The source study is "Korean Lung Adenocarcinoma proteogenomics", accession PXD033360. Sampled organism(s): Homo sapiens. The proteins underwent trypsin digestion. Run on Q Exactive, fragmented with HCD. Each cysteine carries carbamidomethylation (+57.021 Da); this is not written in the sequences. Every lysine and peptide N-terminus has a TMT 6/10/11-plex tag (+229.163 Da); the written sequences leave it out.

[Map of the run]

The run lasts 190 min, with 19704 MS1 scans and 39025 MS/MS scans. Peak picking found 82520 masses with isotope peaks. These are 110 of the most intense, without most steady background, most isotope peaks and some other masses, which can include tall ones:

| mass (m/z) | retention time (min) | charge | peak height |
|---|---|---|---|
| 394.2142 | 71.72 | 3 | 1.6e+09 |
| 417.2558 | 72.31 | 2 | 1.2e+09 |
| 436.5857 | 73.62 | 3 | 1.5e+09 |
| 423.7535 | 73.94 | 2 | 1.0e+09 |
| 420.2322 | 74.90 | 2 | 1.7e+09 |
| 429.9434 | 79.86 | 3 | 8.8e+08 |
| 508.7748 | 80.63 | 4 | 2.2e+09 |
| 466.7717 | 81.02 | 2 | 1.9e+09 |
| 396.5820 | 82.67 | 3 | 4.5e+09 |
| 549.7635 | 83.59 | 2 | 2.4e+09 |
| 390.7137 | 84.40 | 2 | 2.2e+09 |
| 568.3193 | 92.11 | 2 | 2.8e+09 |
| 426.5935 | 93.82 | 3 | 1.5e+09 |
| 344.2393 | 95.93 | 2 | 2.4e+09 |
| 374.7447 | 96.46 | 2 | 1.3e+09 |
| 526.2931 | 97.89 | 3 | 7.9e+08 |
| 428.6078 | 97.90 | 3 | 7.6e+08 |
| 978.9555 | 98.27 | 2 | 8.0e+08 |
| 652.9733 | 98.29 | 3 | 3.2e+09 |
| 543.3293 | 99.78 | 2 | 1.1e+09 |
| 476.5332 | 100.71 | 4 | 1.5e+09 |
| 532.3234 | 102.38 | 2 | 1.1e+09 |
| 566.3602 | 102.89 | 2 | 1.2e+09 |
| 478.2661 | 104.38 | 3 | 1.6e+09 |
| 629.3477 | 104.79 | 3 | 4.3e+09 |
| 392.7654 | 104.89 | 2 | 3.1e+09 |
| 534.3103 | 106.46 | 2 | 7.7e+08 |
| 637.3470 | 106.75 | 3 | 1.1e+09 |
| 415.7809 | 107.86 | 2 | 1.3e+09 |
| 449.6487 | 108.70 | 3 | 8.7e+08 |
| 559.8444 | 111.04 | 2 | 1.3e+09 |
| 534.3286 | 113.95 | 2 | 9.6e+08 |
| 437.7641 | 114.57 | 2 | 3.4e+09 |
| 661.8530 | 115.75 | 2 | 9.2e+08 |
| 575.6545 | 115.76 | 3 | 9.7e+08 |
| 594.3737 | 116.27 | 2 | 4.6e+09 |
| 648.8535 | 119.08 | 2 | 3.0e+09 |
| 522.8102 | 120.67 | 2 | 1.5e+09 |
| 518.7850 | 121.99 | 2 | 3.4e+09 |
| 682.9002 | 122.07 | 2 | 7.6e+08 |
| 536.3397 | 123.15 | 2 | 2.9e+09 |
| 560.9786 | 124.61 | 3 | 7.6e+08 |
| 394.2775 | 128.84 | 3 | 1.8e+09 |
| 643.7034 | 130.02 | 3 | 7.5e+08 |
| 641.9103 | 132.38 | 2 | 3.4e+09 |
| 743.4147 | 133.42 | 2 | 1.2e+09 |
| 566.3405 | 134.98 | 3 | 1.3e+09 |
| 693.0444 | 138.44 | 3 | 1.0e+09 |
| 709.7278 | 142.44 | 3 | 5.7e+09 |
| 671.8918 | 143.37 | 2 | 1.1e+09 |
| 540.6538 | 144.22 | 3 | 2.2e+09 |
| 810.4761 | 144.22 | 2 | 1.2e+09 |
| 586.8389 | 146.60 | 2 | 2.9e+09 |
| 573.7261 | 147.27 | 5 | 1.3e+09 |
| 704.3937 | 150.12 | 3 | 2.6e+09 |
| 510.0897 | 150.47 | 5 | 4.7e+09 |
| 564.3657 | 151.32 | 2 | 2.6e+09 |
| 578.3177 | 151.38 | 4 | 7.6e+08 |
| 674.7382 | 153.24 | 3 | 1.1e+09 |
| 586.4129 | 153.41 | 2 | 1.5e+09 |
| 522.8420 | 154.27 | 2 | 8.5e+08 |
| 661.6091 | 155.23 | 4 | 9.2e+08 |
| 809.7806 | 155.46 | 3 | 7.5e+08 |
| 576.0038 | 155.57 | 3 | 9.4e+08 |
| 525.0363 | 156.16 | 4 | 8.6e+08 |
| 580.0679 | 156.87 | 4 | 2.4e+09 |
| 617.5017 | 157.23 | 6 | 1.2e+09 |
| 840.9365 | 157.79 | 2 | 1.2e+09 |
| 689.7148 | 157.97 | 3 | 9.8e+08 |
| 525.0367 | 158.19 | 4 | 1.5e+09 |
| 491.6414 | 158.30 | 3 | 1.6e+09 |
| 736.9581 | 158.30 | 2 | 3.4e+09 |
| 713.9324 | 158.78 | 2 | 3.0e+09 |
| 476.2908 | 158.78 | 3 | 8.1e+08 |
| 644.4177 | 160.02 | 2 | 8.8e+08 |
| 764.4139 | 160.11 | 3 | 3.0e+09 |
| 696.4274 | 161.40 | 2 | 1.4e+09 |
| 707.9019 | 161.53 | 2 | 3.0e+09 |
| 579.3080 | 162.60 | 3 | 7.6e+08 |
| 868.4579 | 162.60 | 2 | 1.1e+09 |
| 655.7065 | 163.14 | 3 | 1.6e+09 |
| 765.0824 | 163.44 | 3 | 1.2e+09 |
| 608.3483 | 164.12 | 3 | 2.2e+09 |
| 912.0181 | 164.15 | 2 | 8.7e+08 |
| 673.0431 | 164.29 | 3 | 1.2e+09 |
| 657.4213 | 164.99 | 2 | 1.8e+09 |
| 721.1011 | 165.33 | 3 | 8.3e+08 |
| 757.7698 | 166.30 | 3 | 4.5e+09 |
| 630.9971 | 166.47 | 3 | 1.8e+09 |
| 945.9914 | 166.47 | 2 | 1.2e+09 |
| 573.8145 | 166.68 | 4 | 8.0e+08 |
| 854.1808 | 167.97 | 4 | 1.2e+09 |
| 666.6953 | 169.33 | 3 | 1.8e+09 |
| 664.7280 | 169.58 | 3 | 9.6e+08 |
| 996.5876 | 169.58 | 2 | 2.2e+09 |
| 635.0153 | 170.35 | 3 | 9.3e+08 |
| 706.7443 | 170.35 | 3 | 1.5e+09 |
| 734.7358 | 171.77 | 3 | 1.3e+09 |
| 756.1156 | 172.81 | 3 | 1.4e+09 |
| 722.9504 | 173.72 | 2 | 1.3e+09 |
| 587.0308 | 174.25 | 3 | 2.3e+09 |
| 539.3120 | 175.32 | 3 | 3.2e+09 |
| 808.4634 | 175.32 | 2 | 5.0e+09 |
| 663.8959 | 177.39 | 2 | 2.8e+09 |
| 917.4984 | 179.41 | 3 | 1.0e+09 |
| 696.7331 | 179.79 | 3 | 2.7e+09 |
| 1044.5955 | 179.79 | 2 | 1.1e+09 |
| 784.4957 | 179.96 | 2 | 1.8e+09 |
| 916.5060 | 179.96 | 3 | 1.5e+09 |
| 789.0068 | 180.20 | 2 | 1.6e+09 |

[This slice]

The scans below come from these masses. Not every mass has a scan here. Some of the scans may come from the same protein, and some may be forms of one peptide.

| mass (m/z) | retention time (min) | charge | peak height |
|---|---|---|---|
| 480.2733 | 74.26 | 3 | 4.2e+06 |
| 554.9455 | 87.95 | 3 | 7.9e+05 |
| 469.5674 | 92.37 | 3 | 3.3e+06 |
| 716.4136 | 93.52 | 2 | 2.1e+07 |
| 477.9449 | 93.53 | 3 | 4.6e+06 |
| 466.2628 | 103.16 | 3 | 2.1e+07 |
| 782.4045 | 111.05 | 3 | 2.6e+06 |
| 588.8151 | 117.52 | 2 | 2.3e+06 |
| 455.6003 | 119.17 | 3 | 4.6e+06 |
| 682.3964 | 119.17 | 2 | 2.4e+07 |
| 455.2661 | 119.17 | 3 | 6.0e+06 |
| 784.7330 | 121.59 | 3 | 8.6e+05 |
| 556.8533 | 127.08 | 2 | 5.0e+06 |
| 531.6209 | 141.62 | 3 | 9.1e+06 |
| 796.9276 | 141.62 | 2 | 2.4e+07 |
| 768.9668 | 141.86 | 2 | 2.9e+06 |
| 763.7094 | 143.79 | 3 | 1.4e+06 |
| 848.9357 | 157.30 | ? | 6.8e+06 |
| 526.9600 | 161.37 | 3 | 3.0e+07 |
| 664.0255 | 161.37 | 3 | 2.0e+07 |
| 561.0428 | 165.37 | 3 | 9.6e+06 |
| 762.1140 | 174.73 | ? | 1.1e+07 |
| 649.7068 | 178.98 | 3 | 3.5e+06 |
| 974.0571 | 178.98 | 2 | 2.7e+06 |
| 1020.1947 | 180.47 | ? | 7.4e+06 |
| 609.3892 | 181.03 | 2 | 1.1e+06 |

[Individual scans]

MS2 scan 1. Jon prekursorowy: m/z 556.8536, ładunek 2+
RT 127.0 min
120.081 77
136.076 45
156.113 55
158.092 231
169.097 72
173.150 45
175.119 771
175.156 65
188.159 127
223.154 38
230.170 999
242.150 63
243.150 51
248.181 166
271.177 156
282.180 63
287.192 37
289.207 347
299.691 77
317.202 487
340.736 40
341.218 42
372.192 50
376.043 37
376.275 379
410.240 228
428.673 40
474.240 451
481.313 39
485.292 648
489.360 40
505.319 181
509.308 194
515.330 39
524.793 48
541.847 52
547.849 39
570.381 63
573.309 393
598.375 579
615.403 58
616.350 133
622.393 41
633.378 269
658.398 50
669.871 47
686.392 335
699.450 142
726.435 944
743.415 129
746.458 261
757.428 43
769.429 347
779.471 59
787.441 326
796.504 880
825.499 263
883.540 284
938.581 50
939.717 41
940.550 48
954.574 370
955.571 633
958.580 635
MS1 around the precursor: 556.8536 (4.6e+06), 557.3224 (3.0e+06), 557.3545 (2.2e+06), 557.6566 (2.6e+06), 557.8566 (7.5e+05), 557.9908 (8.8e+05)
Candidate sequences:
1. SPALQVLR, 99%
Protein: Small ribosomal subunit protein mS39 (PTCD3, Q96EY7)
Annotation: y_1-NH3 158.092, int PA 169.097, y_1 175.119, whole tag 230.170, int LQ 242.150, y_2-NH3 271.177, int PAL 282.180, a_1 289.207, b_1 317.202, int LQV 341.218, int PALQ 410.240, b_3 485.292, int PALQV 509.308, y_4 515.330, parent-H2O²⁺ 547.849, a_4 570.381, b_4 598.375, int PALQVL 622.393, y_6 699.450, b_5 726.435, y_7-NH3 779.471, y_7 796.504, b_6 825.499, b_7 938.581
Probably mixed in: EDVITHLQEK, charge 3, m/z 557.32; its peaks: y_1 376.275, b_2 474.240, y_2 505.319, b_3 573.309, y_3 633.378, b_4 686.392, y_4 746.458, b_5 787.441

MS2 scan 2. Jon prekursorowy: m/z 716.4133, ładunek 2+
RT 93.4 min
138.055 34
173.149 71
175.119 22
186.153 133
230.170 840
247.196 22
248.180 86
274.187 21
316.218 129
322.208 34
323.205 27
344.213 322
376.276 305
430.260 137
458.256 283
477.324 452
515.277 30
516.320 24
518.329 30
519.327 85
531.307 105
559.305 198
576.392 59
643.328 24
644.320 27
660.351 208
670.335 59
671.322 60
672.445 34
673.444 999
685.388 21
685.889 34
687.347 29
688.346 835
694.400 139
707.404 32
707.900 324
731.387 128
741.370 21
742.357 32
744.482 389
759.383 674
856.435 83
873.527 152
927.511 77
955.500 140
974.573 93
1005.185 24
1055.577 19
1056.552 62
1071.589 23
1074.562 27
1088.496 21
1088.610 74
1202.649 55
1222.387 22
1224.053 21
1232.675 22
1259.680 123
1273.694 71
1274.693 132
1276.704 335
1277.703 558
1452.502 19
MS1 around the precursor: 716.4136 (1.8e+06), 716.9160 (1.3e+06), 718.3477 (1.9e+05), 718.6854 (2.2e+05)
Candidate sequences:
1. NNTEAPVTK, 99%
Protein: a variant or close relative of Sodium-dependent phosphate transport protein 2B (SLC34A2, O95436)
Annotation: whole tag 230.170, a_1 316.218, b_1 344.213, y_1 376.276, a_2 430.260, b_2 458.256, y_2 477.324, a_3 531.307, b_3 559.305, y_3 576.392, a_4 660.351, b_4-H2O 670.335, b_4-NH3 671.322, y_4 673.444, b_4 688.346, parent-H2O²⁺ 707.404, parent-NH3²⁺ 707.900, a_5 731.387, b_5-H2O 741.370, b_5-NH3 742.357, y_5 744.482, b_5 759.383, b_6 856.435, y_6 873.527, a_7 927.511, b_7 955.500, y_7 974.573, b_8 1056.552, y_8-NH3 1071.589, y_8 1088.610

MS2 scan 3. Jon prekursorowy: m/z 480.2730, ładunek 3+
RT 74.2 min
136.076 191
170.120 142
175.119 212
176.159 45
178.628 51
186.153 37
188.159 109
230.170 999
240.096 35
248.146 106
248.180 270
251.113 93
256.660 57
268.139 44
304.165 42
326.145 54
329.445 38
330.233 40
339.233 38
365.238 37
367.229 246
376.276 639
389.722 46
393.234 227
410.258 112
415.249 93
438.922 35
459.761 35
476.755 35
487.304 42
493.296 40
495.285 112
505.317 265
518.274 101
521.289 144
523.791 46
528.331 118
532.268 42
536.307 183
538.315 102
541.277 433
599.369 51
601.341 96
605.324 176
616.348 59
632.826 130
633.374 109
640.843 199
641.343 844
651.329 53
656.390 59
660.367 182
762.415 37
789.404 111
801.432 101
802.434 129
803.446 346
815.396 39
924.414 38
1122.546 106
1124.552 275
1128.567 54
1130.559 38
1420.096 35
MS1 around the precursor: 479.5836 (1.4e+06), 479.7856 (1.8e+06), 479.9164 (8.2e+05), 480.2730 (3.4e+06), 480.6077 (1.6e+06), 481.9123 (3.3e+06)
Candidate sequences:
1. YQREQEK, 99%
Protein: LIM domain only protein 7 (LMO7, Q8WWI1)
Annotation: Imm-Y 136.076, whole tag 230.170, a_1 365.238, y_1 376.276, b_1 393.234, y_5²⁺ 459.761, y_2-H2O 487.304, a_2 493.296, y_2 505.317, b_2 521.289, y_6²⁺ 523.791, b_6²⁺ 532.268, y_3-NH3 616.348, y_3 633.374, b_3-NH3 660.367, y_4 762.415, b_4-NH3 789.404

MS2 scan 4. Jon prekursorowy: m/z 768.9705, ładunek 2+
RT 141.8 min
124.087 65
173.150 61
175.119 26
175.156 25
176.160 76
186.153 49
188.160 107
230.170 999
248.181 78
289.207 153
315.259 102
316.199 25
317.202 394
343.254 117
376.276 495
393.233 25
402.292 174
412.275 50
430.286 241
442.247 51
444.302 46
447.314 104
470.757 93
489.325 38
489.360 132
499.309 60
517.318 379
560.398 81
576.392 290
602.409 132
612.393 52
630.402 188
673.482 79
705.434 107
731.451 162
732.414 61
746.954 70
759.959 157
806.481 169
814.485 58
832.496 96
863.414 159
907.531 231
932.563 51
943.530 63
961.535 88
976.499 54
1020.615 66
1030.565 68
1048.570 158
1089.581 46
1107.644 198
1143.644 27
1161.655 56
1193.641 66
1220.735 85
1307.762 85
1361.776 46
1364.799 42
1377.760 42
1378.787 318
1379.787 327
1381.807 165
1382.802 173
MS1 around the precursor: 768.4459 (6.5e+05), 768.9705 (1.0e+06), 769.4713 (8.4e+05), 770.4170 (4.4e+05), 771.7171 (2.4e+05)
Candidate sequences:
1. SISITTESLK, 90%
Protein: Apoptotic chromatin condensation inducer in the nucleus (ACIN1, Q9UKV3)
Annotation: whole tag 230.170, a_1 289.207, b_1 317.202, y_1 376.276, a_2 402.292, b_2-H2O 412.275, b_2 430.286, a_3 489.325, y_2 489.360, b_3-H2O 499.309, b_3 517.318, y_3 576.392, a_4 602.409, b_4-H2O 612.393, b_4 630.402, y_4 705.434, b_5 731.451, parent-H2O²⁺ 759.959, y_5 806.481, b_6-H2O 814.485, b_6 832.496, y_6 907.531, b_7-H2O 943.530, b_7 961.535, y_7 1020.615, b_8-H2O 1030.565, b_8 1048.570, y_8 1107.644, b_9-H2O 1143.644, b_9 1161.655, y_9 1220.735

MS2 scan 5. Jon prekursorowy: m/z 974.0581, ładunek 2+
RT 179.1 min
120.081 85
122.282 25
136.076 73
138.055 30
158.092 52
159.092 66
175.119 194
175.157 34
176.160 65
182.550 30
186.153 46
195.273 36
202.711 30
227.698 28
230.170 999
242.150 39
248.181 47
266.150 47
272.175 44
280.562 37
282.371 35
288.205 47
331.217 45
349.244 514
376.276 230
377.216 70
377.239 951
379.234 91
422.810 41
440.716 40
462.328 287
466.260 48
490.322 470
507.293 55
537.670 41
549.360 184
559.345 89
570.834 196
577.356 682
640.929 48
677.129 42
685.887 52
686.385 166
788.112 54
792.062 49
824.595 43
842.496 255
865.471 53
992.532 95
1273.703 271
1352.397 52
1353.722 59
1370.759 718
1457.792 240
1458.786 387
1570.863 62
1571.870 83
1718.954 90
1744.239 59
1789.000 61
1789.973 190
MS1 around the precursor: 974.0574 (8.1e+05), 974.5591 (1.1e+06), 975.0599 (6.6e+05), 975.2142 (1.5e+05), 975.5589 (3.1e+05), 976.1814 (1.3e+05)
Candidate sequences:
1. FLSPPALQGYVAWLR, 99%
Protein: Myb-binding protein 1A (MYBBP1A, Q9BQG0)
Annotation: Imm-F 120.081, Imm-Y 136.076, y_1-NH3 158.092, Imm-W 159.092, y_1 175.119, whole tag 230.170, int LQ 242.150, int PPA 266.150, y_2 288.205, a_1 349.244, b_1 377.239, int PPAL 379.234, a_2 462.328, b_2 490.322, int PPALQ 507.293, a_3 549.360, b_3-H2O 559.345, b_3 577.356, y_12²⁺ 685.887, b_6 842.496, y_8 992.532, y_11 1273.703, y_12-NH3 1353.722, y_12 1370.759, y_13 1457.792, y_13 iso1 1458.786, y_14 1570.863, y_14 iso1 1571.870

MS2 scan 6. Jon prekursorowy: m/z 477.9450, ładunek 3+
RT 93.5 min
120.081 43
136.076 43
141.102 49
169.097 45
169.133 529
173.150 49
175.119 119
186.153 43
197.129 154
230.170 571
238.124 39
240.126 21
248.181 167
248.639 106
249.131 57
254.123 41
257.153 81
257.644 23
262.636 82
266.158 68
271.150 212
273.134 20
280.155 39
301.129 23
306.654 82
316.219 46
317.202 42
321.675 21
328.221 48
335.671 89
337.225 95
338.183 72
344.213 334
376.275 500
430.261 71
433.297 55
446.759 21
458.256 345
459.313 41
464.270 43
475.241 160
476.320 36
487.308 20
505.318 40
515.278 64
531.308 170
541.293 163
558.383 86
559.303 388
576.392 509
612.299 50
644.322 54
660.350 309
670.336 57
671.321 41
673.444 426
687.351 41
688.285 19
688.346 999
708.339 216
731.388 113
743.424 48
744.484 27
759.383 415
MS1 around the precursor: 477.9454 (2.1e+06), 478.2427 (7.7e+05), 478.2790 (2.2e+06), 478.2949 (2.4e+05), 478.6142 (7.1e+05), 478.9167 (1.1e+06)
Same neutral mass as scan 2, in a different charge state and at about the same time. Shared peaks include that scan's b_2, b_3, b_4, b_5, y_1, y_3, y_4 and y_5.
Candidate sequences:
1. NNTEAPVTK, 99%
Protein: a variant or close relative of Sodium-dependent phosphate transport protein 2B (SLC34A2, O95436)
Annotation: int AP-CO 141.102, int AP 169.097, int PV-CO 169.133, int PV 197.129, whole tag 230.170, a_1 316.219, y_4-H2O²⁺ 328.221, y_4²⁺ 337.225, b_1 344.213, y_1 376.275, a_2 430.261, b_2 458.256, y_2-H2O 459.313, a_3 531.308, b_3-H2O 541.293, y_3-H2O 558.383, b_3 559.303, y_3 576.392, a_4 660.350, b_4-H2O 670.336, b_4-NH3 671.321, y_4 673.444, b_4 688.346, a_5 731.388, y_5 744.484, b_5 759.383

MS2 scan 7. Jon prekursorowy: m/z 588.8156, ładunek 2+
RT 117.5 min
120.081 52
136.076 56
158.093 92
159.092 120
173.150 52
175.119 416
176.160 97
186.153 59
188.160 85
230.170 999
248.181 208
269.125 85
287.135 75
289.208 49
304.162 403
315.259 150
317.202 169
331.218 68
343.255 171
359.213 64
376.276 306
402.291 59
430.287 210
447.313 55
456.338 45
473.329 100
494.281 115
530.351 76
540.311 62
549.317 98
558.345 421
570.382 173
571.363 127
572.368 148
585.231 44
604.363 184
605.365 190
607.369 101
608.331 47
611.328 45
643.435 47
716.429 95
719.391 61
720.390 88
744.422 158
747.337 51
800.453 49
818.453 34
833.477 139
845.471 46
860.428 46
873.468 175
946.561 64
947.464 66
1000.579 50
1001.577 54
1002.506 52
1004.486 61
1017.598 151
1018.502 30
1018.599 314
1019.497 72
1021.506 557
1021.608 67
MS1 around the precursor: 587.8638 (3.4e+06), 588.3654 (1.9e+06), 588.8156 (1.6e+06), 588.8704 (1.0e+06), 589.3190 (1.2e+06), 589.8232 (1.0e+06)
Candidate sequences:
1. SIQWEER, 95%
Protein: Secreted frizzled-related protein 4 (SFRP4, Q6FHJ7)
Annotation: y_1-NH3 158.093, Imm-W 159.092, y_1 175.119, whole tag 230.170, y_2-NH3 287.135, a_1 289.208, y_2 304.162, b_1 317.202, a_2 402.291, b_2 430.287, a_3 530.351, b_3 558.345, a_4 716.429, b_4 744.422, y_5 747.337, a_5 845.471, y_6 860.428, b_5 873.468, b_6 1002.506

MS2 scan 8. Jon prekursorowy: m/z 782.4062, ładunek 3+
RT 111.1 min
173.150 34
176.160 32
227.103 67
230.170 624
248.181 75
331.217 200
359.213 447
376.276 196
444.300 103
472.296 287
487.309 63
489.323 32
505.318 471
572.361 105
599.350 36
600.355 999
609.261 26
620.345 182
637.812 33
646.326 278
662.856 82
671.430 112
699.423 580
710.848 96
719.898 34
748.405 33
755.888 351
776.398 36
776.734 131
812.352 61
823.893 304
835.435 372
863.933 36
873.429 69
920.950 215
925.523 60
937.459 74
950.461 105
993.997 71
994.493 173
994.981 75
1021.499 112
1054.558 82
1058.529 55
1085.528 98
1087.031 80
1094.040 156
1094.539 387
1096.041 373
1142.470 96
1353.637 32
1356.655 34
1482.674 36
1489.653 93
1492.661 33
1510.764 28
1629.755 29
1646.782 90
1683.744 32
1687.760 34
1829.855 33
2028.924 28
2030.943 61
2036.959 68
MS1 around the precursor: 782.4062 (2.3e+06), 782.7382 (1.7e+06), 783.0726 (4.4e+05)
Candidate sequences:
1. ELQVPEENRADSQDEK, 99%
Protein: Rho guanine nucleotide exchange factor 35 (ARHGEF35, A5YM69) (or a close relative)
Annotation: int PE 227.103, whole tag 230.170, a_1 331.217, b_1 359.213, y_1 376.276, a_2 444.300, b_2 472.296, y_2-H2O 487.309, y_2 505.318, a_3 572.361, b_3 600.355, y_3 620.345, y_9-NH3²⁺ 637.812, y_9²⁺ 646.326, b_9²⁺ 662.856, a_4 671.430, b_4 699.423, y_10²⁺ 710.848, y_4 748.405, b_11²⁺ 755.888, parent-H2O³⁺ 776.398, parent-NH3³⁺ 776.734, y_12²⁺ 823.893, y_5 835.435, y_13²⁺ 873.429, b_14²⁺ 920.950, b_6 925.523, y_14²⁺ 937.459, y_6 950.461, y_15²⁺ 993.997, y_7 1021.499, b_7 1054.558, b_11 1510.764, y_12-NH3 1629.755, y_12 1646.782

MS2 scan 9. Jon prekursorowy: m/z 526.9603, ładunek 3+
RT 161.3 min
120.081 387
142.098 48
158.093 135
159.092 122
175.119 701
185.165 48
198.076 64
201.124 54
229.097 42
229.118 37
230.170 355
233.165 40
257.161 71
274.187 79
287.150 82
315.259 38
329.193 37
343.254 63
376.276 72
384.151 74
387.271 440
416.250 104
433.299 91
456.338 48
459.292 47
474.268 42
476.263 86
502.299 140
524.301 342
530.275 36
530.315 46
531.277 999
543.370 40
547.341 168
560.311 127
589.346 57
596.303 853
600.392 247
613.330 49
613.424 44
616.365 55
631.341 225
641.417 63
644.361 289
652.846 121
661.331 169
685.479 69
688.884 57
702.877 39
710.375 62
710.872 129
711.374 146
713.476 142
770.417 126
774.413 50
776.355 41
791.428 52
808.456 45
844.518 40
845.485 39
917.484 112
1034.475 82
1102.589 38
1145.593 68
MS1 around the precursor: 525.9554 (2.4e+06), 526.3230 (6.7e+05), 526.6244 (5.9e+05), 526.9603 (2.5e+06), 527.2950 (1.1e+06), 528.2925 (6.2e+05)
Candidate sequences:
1. WDLFREDLVR as its M+1 isotope, 99%
Protein: Protein O-glucosyltransferase 1 (POGLUT1, Q8NBL1)
Annotation: Imm-F 120.081, y_1-NH3 158.093, Imm-W 159.092, y_1 175.119, int DL-CO 201.124, int DL 229.118, whole tag 230.170, y_2-NH3 257.161, y_2 274.187, y_3 387.271, b_1 416.250, b_5²⁺ 474.268, y_4 502.299, y_8²⁺ 524.301, b_6-NH3²⁺ 530.275, b_2 531.277, b_7²⁺ 596.303, y_5-H2O 613.330, a_3 616.365, y_5 631.341, b_3 644.361, b_8²⁺ 652.846, y_6-NH3 770.417, b_4 791.428, y_7-NH3 917.484, y_9-NH3 1145.593

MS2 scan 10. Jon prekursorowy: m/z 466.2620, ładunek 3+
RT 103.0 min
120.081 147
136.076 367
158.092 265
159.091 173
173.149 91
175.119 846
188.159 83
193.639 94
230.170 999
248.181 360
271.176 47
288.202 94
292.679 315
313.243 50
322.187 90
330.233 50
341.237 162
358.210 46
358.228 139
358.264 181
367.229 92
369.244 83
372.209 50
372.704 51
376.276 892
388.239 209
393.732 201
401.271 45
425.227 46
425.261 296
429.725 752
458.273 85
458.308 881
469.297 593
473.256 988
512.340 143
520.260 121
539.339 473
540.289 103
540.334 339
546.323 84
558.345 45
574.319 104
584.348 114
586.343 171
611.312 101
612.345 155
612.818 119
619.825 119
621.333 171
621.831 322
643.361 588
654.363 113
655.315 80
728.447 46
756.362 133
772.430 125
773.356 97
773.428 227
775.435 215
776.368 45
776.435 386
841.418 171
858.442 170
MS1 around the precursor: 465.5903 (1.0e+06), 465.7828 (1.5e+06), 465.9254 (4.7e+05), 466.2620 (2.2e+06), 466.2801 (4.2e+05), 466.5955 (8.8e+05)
Candidate sequences:
1. RGWNDYK, 95%
Protein: Microfibril-associated glycoprotein 4 (MFAP4, P55083)
Annotation: Imm-Y 136.076, Imm-W 159.091, b_1²⁺ 193.639, whole tag 230.170, y_1-H2O 358.264, b_4²⁺ 372.209, y_1 376.276, b_5²⁺ 429.725, y_2 539.339, b_3-NH3 612.345, y_3 654.363, b_5-NH3 841.418, b_5 858.442

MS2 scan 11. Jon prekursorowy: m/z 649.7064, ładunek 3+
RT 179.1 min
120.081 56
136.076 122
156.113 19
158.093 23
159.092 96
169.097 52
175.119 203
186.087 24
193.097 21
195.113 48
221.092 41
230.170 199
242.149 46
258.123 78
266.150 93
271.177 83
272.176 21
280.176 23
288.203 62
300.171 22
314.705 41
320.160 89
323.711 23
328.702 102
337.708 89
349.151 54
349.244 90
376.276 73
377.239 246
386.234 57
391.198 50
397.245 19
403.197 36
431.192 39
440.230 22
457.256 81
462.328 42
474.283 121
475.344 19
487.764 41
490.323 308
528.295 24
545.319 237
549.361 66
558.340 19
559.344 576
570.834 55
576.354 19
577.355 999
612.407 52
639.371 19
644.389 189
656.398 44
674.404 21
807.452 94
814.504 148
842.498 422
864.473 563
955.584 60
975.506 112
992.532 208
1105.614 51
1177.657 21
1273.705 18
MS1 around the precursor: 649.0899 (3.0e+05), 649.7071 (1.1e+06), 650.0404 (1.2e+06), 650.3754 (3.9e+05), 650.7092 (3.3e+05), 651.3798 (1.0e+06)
The same neutral mass as scan 5, in a different charge state and at about the same time. Recurring here: scan 5's b_1, b_2, b_3, b_6, y_1, y_2, y_8 and y_11.
Candidate sequences:
1. FLSPPALQGYVAWLR, 99%
Protein: Myb-binding protein 1A (MYBBP1A, Q9BQG0)
Annotation: Imm-F 120.081, Imm-Y 136.076, y_1-NH3 158.093, Imm-W 159.092, int PA 169.097, y_1 175.119, int QG 186.087, int GY-CO 193.097, int PP 195.113, int GY 221.092, whole tag 230.170, int LQ 242.149, int AW 258.123, int PPA 266.150, y_2-NH3 271.177, int WL-CO 272.176, y_2 288.203, int WL 300.171, int GYV 320.160, int QGY 349.151, a_1 349.244, b_1 377.239, int GYVA 391.198, y_3-NH3 457.256, a_2 462.328, y_3 474.283, b_2 490.323, y_4-NH3 528.295, y_4 545.319, a_3 549.361, b_3-H2O 559.344, b_3 577.355, y_5 644.389, b_4-H2O 656.398, b_4 674.404, y_6 807.452, a_6 814.504, b_6 842.498, y_7 864.473, b_7 955.584, y_8-NH3 975.506, y_8 992.532, y_9 1105.614, y_11 1273.705

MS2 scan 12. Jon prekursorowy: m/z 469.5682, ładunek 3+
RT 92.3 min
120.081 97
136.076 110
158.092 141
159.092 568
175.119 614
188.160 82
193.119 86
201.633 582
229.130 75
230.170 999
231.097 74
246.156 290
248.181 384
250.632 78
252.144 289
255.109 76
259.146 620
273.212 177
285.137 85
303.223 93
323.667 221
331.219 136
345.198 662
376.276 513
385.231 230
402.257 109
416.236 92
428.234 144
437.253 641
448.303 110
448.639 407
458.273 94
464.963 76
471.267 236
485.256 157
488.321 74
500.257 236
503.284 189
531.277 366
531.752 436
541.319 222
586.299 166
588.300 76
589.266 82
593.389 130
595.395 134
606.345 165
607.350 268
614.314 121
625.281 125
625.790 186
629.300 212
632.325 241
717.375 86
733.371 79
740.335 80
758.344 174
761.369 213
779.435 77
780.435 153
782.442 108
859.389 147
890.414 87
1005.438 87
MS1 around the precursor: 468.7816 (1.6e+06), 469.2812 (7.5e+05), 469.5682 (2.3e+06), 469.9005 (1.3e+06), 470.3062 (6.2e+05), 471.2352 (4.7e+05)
Candidate sequences:
1. DWTEEDRAR, 99%
Protein: MICAL-like protein 1 (MICALL1, Q8N3F8)
Annotation: y_1-NH3 158.092, Imm-W 159.092, y_1 175.119, y_3-NH3²⁺ 193.119, y_3²⁺ 201.633, y_2-NH3 229.130, whole tag 230.170, int TE 231.097, y_2 246.156, y_4-NH3²⁺ 250.632, y_4²⁺ 259.146, y_5²⁺ 323.667, b_1 345.198, y_3-NH3 385.231, y_3 402.257, y_4-NH3 500.257, a_2 503.284, b_2 531.277, y_8²⁺ 531.752, b_3-H2O 614.314, y_5-NH3 629.300, b_3 632.325, a_4 733.371, y_6-NH3 758.344, b_4 761.369, y_7-NH3 859.389, b_5 890.414, b_6 1005.438

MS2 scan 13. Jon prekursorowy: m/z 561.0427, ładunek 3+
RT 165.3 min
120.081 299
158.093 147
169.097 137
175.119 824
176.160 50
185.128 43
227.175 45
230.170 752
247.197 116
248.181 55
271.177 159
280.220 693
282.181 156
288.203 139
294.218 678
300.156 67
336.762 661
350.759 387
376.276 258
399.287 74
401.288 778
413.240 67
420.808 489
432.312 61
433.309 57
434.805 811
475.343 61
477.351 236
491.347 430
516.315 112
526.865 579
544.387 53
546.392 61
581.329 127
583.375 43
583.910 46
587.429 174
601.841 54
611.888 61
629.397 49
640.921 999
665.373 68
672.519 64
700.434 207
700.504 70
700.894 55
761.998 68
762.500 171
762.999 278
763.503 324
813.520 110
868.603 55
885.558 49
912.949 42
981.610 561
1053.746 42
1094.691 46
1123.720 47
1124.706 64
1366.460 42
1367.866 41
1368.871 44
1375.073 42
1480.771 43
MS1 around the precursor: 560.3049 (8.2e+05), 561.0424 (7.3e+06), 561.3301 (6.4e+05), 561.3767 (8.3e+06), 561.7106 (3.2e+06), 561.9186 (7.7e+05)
Candidate sequences:
1. KLPAIALDLLR, 99%
Protein: Myb-binding protein 1A (MYBBP1A, Q9BQG0)
Annotation: y_1-NH3 158.093, int PA 169.097, y_1 175.119, int AI 185.128, int LL 227.175, whole tag 230.170, y_2-NH3 271.177, int LPA 282.181, y_2 288.203, b_1²⁺ 294.218, int ALD 300.156, b_2²⁺ 350.759, b_3²⁺ 399.287, y_3 401.288, int IALD 413.240, b_4²⁺ 434.805, b_5²⁺ 491.347, y_4 516.315, b_6²⁺ 526.865, int PAIALD 581.329, b_1 587.429, y_5 629.397, b_8²⁺ 640.921, a_2 672.519, y_6 700.434, y_7 813.520, b_4 868.603, y_9 981.610, y_10 1094.691

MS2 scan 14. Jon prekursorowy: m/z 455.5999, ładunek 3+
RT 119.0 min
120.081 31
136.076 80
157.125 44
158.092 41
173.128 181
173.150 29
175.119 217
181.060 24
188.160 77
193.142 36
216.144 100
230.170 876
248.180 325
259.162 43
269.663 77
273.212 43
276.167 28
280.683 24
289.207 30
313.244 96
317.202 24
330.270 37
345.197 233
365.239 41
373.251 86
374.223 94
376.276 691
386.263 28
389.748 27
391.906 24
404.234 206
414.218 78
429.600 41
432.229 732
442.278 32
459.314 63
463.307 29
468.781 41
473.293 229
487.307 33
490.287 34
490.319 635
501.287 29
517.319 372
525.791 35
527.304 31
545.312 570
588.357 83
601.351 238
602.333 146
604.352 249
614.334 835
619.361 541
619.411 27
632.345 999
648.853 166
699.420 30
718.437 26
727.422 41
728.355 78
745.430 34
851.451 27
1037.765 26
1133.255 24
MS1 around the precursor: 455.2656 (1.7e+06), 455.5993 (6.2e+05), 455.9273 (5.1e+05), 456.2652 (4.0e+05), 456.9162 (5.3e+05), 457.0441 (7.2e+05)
Candidate sequences:
1. DSISIENK as its M+1 isotope, 99%
Protein: Peptidyl-prolyl cis-trans isomerase FKBP9 (FKBP9, O95302)
Annotation: whole tag 230.170, a_1 317.202, b_1 345.197, y_1 376.276, a_2 404.234, b_2-H2O 414.218, b_2 432.229, y_2-NH3 473.293, y_2 490.319, a_3 517.319, b_3-H2O 527.304, b_3 545.312, y_3-H2O 601.351, y_3-NH3 602.333, a_4 604.352, b_4-H2O 614.334, y_3 619.361, b_4 632.345, b_5-H2O 727.422, b_5 745.430

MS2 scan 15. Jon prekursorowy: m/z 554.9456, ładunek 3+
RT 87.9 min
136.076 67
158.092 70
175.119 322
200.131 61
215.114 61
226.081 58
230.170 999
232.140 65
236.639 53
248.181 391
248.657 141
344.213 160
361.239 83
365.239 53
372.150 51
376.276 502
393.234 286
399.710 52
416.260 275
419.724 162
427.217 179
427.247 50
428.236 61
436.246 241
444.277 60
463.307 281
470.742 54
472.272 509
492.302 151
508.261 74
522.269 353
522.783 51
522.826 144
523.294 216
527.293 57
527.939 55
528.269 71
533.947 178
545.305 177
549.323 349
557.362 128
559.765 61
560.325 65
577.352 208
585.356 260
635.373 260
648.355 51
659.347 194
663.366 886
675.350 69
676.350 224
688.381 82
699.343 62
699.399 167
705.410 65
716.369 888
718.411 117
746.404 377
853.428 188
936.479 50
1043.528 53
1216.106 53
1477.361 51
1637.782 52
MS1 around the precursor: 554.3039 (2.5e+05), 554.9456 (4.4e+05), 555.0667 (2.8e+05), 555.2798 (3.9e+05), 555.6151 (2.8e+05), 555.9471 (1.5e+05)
Candidate sequences:
1. YVGNM[+15.9949]HGNEALGR, 99%
Protein: Carboxypeptidase N catalytic chain (CPN1, P15169)
Annotation: Imm-Y 136.076, y_1-NH3 158.092, y_1 175.119, y_2-NH3 215.114, whole tag 230.170, y_2 232.140, a_1 365.239, int GNEA 372.150, b_1 393.234, y_4 416.260, y_8²⁺ 427.217, b_2 492.302, y_5-H2O 527.293, y_5 545.305, b_3 549.323, b_8²⁺ 559.765, a_4 635.373, y_6 659.347, b_4 663.366, y_7-NH3 699.343, y_7 716.369, b_5-CH4SO 746.404, y_8 853.428
Probably mixed in: NQLNQEQNSK, charge 3, m/z 554.31; its peaks: y_1 376.276, y_2 463.307, b_2 472.272, y_3 577.352, b_3 585.356, b_4 699.399, y_4 705.410

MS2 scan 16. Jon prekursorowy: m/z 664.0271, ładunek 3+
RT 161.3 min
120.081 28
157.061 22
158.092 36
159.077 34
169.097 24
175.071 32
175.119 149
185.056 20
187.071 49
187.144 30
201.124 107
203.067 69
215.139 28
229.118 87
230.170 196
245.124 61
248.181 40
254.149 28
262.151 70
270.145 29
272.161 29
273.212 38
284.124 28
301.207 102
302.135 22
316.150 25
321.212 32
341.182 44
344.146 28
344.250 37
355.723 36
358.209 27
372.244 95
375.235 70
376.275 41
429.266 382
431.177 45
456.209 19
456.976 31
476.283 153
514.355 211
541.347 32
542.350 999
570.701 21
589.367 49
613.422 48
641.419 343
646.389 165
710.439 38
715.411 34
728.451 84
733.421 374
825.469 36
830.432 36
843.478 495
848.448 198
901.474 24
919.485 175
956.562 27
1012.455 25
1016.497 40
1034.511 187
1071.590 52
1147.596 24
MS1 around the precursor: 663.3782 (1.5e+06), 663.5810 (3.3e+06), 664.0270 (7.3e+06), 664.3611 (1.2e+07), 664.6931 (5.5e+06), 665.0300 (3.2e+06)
Candidate sequences:
1. AAGLVSDLDADSGLTLSR, 99%
Protein: Threonine--tRNA ligase, mitochondrial (TARS2, Q9BW92)
Annotation: y_1-NH3 158.092, int DA-CO 159.077, int SD-CO 175.071, y_1 175.119, int SD-H2O 185.056, int DA 187.071, int LT-CO 187.144, int LS 201.124, int SD 203.067, int LT 215.139, int DL 229.118, whole tag 230.170, y_2-NH3 245.124, int GLT-H2O 254.149, y_2 262.151, int GLT 272.161, a_1 273.212, int VSD-H2O 284.124, b_1 301.207, int VSD 302.135, int SDL 316.150, int DLD 344.146, a_2 344.250, y_3-NH3 358.209, b_2 372.244, y_3 375.235, b_3 429.266, int SDLD 431.177, y_4 476.283, a_4 514.355, b_4 542.350, y_5 589.367, a_5 613.422, b_5 641.419, y_6 646.389, b_6-H2O 710.439, y_7-H2O 715.411, b_6 728.451, y_7 733.421, b_7-H2O 825.469, y_8-H2O 830.432, b_7 843.478, y_8 848.448, y_9-H2O 901.474, y_9 919.485, b_8 956.562, y_10-H2O 1016.497, y_10 1034.511, b_9 1071.590, y_11 1147.596

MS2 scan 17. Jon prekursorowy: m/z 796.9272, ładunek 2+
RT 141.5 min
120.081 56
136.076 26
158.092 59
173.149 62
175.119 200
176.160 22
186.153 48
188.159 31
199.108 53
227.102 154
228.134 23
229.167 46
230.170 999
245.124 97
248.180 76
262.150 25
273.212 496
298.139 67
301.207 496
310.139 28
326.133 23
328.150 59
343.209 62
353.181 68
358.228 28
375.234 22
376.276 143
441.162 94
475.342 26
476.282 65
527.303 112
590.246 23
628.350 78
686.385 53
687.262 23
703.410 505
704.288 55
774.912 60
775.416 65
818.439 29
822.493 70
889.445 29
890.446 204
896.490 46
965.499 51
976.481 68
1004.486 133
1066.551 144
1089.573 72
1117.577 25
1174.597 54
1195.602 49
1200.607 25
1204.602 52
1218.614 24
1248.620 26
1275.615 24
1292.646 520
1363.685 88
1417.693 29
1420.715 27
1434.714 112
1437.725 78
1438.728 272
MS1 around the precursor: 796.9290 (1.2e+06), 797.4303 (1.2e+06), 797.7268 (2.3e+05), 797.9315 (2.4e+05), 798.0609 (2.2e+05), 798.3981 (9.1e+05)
Candidate sequences:
1. APETFDNITISR, 99%
Protein: Sodium-dependent phosphate transport protein 2B (SLC34A2, O95436)
Annotation: Imm-F 120.081, y_1-NH3 158.092, y_1 175.119, int PE-CO 199.108, int PE 227.102, int NI 228.134, whole tag 230.170, y_2-NH3 245.124, y_2 262.150, a_1 273.212, b_1 301.207, int PET-H2O 310.139, int PET 328.150, y_3 375.234, y_4 476.282, b_3 527.303, int PETFD 590.246, b_4 628.350, y_6-NH3 686.385, y_6 703.410, int PETFDN 704.288, b_5 775.416, y_7 818.439, b_6 890.446, y_8 965.499, b_7 1004.486, y_9 1066.551, a_8 1089.573, b_8 1117.577, y_10 1195.602, b_9-H2O 1200.607, b_9 1218.614, y_11-NH3 1275.615, y_11 1292.646

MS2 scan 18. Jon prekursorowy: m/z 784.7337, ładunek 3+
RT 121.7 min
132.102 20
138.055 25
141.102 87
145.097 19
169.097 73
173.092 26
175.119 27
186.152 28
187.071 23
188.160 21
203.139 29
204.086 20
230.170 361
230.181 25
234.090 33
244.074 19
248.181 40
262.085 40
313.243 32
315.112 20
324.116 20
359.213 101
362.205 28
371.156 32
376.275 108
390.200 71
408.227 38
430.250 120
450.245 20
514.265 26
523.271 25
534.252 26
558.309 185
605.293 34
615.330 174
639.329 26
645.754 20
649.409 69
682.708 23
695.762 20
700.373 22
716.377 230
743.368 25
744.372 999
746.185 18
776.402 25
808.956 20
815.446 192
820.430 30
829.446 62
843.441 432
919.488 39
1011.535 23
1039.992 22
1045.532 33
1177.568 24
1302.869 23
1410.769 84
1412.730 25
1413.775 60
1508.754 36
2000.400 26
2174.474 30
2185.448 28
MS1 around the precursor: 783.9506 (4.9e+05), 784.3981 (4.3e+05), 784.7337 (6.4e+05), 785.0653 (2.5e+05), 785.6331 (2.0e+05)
Candidate sequences:
1. EAQGEVPASDSKTECTAL as its M+1 isotope, 99%
Protein: Sodium-dependent phosphate transport protein 2B (SLC34A2, O95436)
Annotation: y_1 132.102, int PA-CO 141.102, int TA-CO 145.097, int PA 169.097, int TA 173.092, int GE 187.071, y_2 203.139, whole tag 230.170, int CT-CO 234.090, int CT-H2O 244.074, int CT 262.085, b_1 359.213, int PASD 371.156, b_2 430.250, b_3 558.309, b_4 615.330, a_5 716.377, b_5 744.372, a_6 815.446, b_12²⁺ 829.446, b_6 843.441, b_8 1011.535, y_12 1508.754

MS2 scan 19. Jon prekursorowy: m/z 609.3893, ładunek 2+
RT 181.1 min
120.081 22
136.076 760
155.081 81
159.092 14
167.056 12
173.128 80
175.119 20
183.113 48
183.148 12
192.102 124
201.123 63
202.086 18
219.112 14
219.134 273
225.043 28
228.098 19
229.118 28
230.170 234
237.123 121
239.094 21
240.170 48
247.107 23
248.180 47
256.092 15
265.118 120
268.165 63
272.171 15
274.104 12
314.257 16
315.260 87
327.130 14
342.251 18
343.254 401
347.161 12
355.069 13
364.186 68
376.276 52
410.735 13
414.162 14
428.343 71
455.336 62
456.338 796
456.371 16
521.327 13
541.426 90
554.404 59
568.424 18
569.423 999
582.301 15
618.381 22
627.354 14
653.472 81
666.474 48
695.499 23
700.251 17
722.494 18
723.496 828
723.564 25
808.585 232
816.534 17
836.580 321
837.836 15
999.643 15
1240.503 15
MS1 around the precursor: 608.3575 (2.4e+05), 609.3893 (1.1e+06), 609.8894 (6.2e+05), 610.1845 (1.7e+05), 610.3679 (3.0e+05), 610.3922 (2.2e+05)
Candidate sequences:
1. LLLPGIYTV, 99%
Protein: Carboxypeptidase N catalytic chain (CPN1, P15169)
Annotation: Imm-Y 136.076, int PG 155.081, y_2-H2O 201.123, y_2 219.134, whole tag 230.170, int YT-CO 237.123, int YT-H2O 247.107, int YT 265.118, int LPG 268.165, a_1 315.260, b_1 343.254, y_3-H2O 364.186, a_2 428.343, b_2 456.338, a_3 541.426, b_3 569.423, b_4 666.474, a_5 695.499, b_5 723.496, a_6 808.585, b_6 836.580, b_7 999.643

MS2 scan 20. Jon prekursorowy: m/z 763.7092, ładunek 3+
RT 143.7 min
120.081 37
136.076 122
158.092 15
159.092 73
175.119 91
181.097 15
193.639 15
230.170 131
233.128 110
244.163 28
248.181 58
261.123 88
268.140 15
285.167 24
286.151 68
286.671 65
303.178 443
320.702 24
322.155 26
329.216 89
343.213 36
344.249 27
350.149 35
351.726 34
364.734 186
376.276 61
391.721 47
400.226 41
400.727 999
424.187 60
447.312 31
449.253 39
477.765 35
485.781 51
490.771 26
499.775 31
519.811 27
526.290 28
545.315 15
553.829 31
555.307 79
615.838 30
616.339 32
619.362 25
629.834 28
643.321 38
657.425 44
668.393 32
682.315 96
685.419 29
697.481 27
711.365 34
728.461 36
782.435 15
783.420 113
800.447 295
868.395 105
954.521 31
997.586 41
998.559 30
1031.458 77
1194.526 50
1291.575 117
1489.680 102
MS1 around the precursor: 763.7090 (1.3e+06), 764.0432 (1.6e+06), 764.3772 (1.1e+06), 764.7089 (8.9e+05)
Candidate sequences:
1. REGIDPTPYYWYTDQR, 99%
Protein: Asparagine--tRNA ligase, cytoplasmic (NARS1, O43776)
Annotation: Imm-Y 136.076, y_1-NH3 158.092, Imm-W 159.092, y_1 175.119, b_1²⁺ 193.639, whole tag 230.170, int PY-CO 233.128, int PY 261.123, y_2-H2O 285.167, y_2-NH3 286.151, b_3²⁺ 286.671, y_2 303.178, int YW-CO 322.155, b_4²⁺ 343.213, int YW 350.149, b_5-H2O²⁺ 391.721, b_5²⁺ 400.727, int PYY 424.187, b_6²⁺ 449.253, b_7-H2O²⁺ 490.771, b_7²⁺ 499.775, b_3-NH3 555.307, b_9²⁺ 629.834, a_4 657.425, b_4-NH3 668.393, y_5 682.315, b_4 685.419, b_10²⁺ 711.365, b_5-H2O 782.435, b_5-NH3 783.420, b_5 800.447, y_6 868.395, y_7 1031.458, y_8 1194.526, y_9 1291.575, y_11 1489.680

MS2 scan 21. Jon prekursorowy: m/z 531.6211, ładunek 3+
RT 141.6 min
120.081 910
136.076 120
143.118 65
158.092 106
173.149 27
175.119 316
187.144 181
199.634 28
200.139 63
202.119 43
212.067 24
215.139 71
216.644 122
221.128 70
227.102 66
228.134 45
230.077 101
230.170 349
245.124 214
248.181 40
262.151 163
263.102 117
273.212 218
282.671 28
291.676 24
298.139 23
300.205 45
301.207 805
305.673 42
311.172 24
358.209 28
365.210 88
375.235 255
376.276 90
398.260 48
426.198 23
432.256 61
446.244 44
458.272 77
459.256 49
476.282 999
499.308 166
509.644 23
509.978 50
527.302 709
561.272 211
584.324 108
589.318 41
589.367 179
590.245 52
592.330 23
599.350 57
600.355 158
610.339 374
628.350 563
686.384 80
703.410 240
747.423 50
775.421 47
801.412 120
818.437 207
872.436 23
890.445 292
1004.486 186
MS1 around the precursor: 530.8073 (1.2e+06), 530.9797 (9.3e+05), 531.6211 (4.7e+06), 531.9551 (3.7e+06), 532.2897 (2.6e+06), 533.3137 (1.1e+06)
The same neutral mass as scan 17, at another charge and at about the same time. The peaks in common include scan 17's b_6, b_7, y_1, y_2, y_3, y_4, y_6 and y_7.
Candidate sequences:
1. APETFDNITISR, 99%
Protein: Sodium-dependent phosphate transport protein 2B (SLC34A2, O95436)
Annotation: Imm-F 120.081, y_1-NH3 158.092, y_1 175.119, int IT-CO 187.144, int NI-CO 200.139, int IT 215.139, int PE 227.102, int NI 228.134, int DN 230.077, whole tag 230.170, y_2-NH3 245.124, y_2 262.151, int FD 263.102, a_1 273.212, b_1 301.207, y_3-NH3 358.209, y_3 375.235, b_2 398.260, y_4-H2O 458.272, y_4-NH3 459.256, y_4 476.282, a_3 499.308, b_3 527.302, y_5 589.367, int PETFD 590.245, a_4 600.355, b_4-H2O 610.339, b_4 628.350, y_6-NH3 686.384, y_6 703.410, a_5 747.423, b_5 775.421, y_7-NH3 801.412, y_7 818.437, b_6-H2O 872.436, b_6 890.445, b_7 1004.486

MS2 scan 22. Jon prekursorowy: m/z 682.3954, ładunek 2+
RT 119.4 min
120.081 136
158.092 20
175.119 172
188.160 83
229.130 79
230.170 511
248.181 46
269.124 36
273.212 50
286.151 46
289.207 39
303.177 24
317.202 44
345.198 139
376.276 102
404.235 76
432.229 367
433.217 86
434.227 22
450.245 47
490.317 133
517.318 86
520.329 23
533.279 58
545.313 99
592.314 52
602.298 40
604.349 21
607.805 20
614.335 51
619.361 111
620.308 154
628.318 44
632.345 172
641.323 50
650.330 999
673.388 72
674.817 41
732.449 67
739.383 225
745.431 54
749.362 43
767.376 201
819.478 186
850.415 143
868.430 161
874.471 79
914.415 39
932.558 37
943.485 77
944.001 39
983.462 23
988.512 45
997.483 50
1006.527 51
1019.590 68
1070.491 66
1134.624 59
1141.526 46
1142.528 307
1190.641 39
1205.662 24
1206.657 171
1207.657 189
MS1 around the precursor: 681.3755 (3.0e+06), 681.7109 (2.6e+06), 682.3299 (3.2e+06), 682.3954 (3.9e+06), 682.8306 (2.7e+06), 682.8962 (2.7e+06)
Candidate sequences:
1. DSISIENK, 99%
Protein: Peptidyl-prolyl cis-trans isomerase FKBP9 (FKBP9, O95302)
Annotation: whole tag 230.170, a_1 317.202, b_1 345.198, y_1 376.276, a_2 404.235, b_2 432.229, y_2 490.317, a_3 517.318, b_3 545.313, a_4 604.349, b_4-H2O 614.335, y_3 619.361, b_4 632.345, parent-H2O²⁺ 673.388, y_4 732.449, b_5 745.431, y_5 819.478, b_6 874.471, y_6 932.558, b_7 988.512, y_7 1019.590

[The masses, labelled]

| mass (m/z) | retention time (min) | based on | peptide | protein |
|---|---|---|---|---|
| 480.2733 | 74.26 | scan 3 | YQREQEK | LMO7 |
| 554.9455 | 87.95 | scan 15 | YVGNM[+15.9949]HGNEALGR | CPN1 |
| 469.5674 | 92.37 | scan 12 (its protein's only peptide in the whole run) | DWTEEDRAR | MICALL1 (rests on one peptide) |
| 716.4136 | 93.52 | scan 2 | NNTEAPVTK | a variant or close relative of SLC34A2 |
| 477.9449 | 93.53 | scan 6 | NNTEAPVTK | a variant or close relative of SLC34A2 |
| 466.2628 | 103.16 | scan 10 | RGWNDYK | MFAP4 |
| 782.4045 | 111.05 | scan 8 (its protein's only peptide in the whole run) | ELQVPEENRADSQDEK | ARHGEF35 (or a close relative) (rests on one peptide) |
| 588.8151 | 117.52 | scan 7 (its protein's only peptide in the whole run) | SIQWEER | SFRP4 (rests on one peptide) |
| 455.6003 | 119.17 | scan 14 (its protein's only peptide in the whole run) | DSISIENK as its M+1 isotope | FKBP9 (rests on one peptide) |
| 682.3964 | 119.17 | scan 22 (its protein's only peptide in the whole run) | DSISIENK | FKBP9 (rests on one peptide) |
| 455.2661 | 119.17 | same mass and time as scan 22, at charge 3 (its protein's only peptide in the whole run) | DSISIENK | FKBP9 (rests on one peptide) |
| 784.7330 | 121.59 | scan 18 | EAQGEVPASDSKTECTAL as its M+1 isotope | SLC34A2 |
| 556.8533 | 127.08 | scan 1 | SPALQVLR | PTCD3 |
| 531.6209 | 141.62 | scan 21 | APETFDNITISR | SLC34A2 |
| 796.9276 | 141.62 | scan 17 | APETFDNITISR | SLC34A2 |
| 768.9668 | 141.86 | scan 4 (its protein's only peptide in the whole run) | SISITTESLK | ACIN1 (rests on one peptide) |
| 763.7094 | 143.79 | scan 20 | REGIDPTPYYWYTDQR | NARS1 |
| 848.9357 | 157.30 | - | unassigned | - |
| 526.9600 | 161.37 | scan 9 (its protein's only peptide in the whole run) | WDLFREDLVR as its M+1 isotope | POGLUT1 (rests on one peptide) |
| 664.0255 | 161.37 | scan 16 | AAGLVSDLDADSGLTLSR | TARS2 |
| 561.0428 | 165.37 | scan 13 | KLPAIALDLLR | MYBBP1A |
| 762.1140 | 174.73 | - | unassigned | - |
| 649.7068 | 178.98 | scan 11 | FLSPPALQGYVAWLR | MYBBP1A |
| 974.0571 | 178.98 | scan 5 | FLSPPALQGYVAWLR | MYBBP1A |
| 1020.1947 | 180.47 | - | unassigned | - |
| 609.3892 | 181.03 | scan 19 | LLLPGIYTV | CPN1 |

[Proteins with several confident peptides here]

- Scans 2, 6, 17, 18 and 21: 3 peptides of Sodium-dependent phosphate transport protein 2B (SLC34A2, O95436) or of its close relatives.
- Scans 5, 11 and 13: 2 peptides of Myb-binding protein 1A (MYBBP1A, Q9BQG0). These scans cover residues 263-273 and 397-411 of its 1328 residues.
- Scans 15 and 19: 2 peptides of Carboxypeptidase N catalytic chain (CPN1, P15169). These scans cover residues 81-93 and 379-387 of its 458 residues.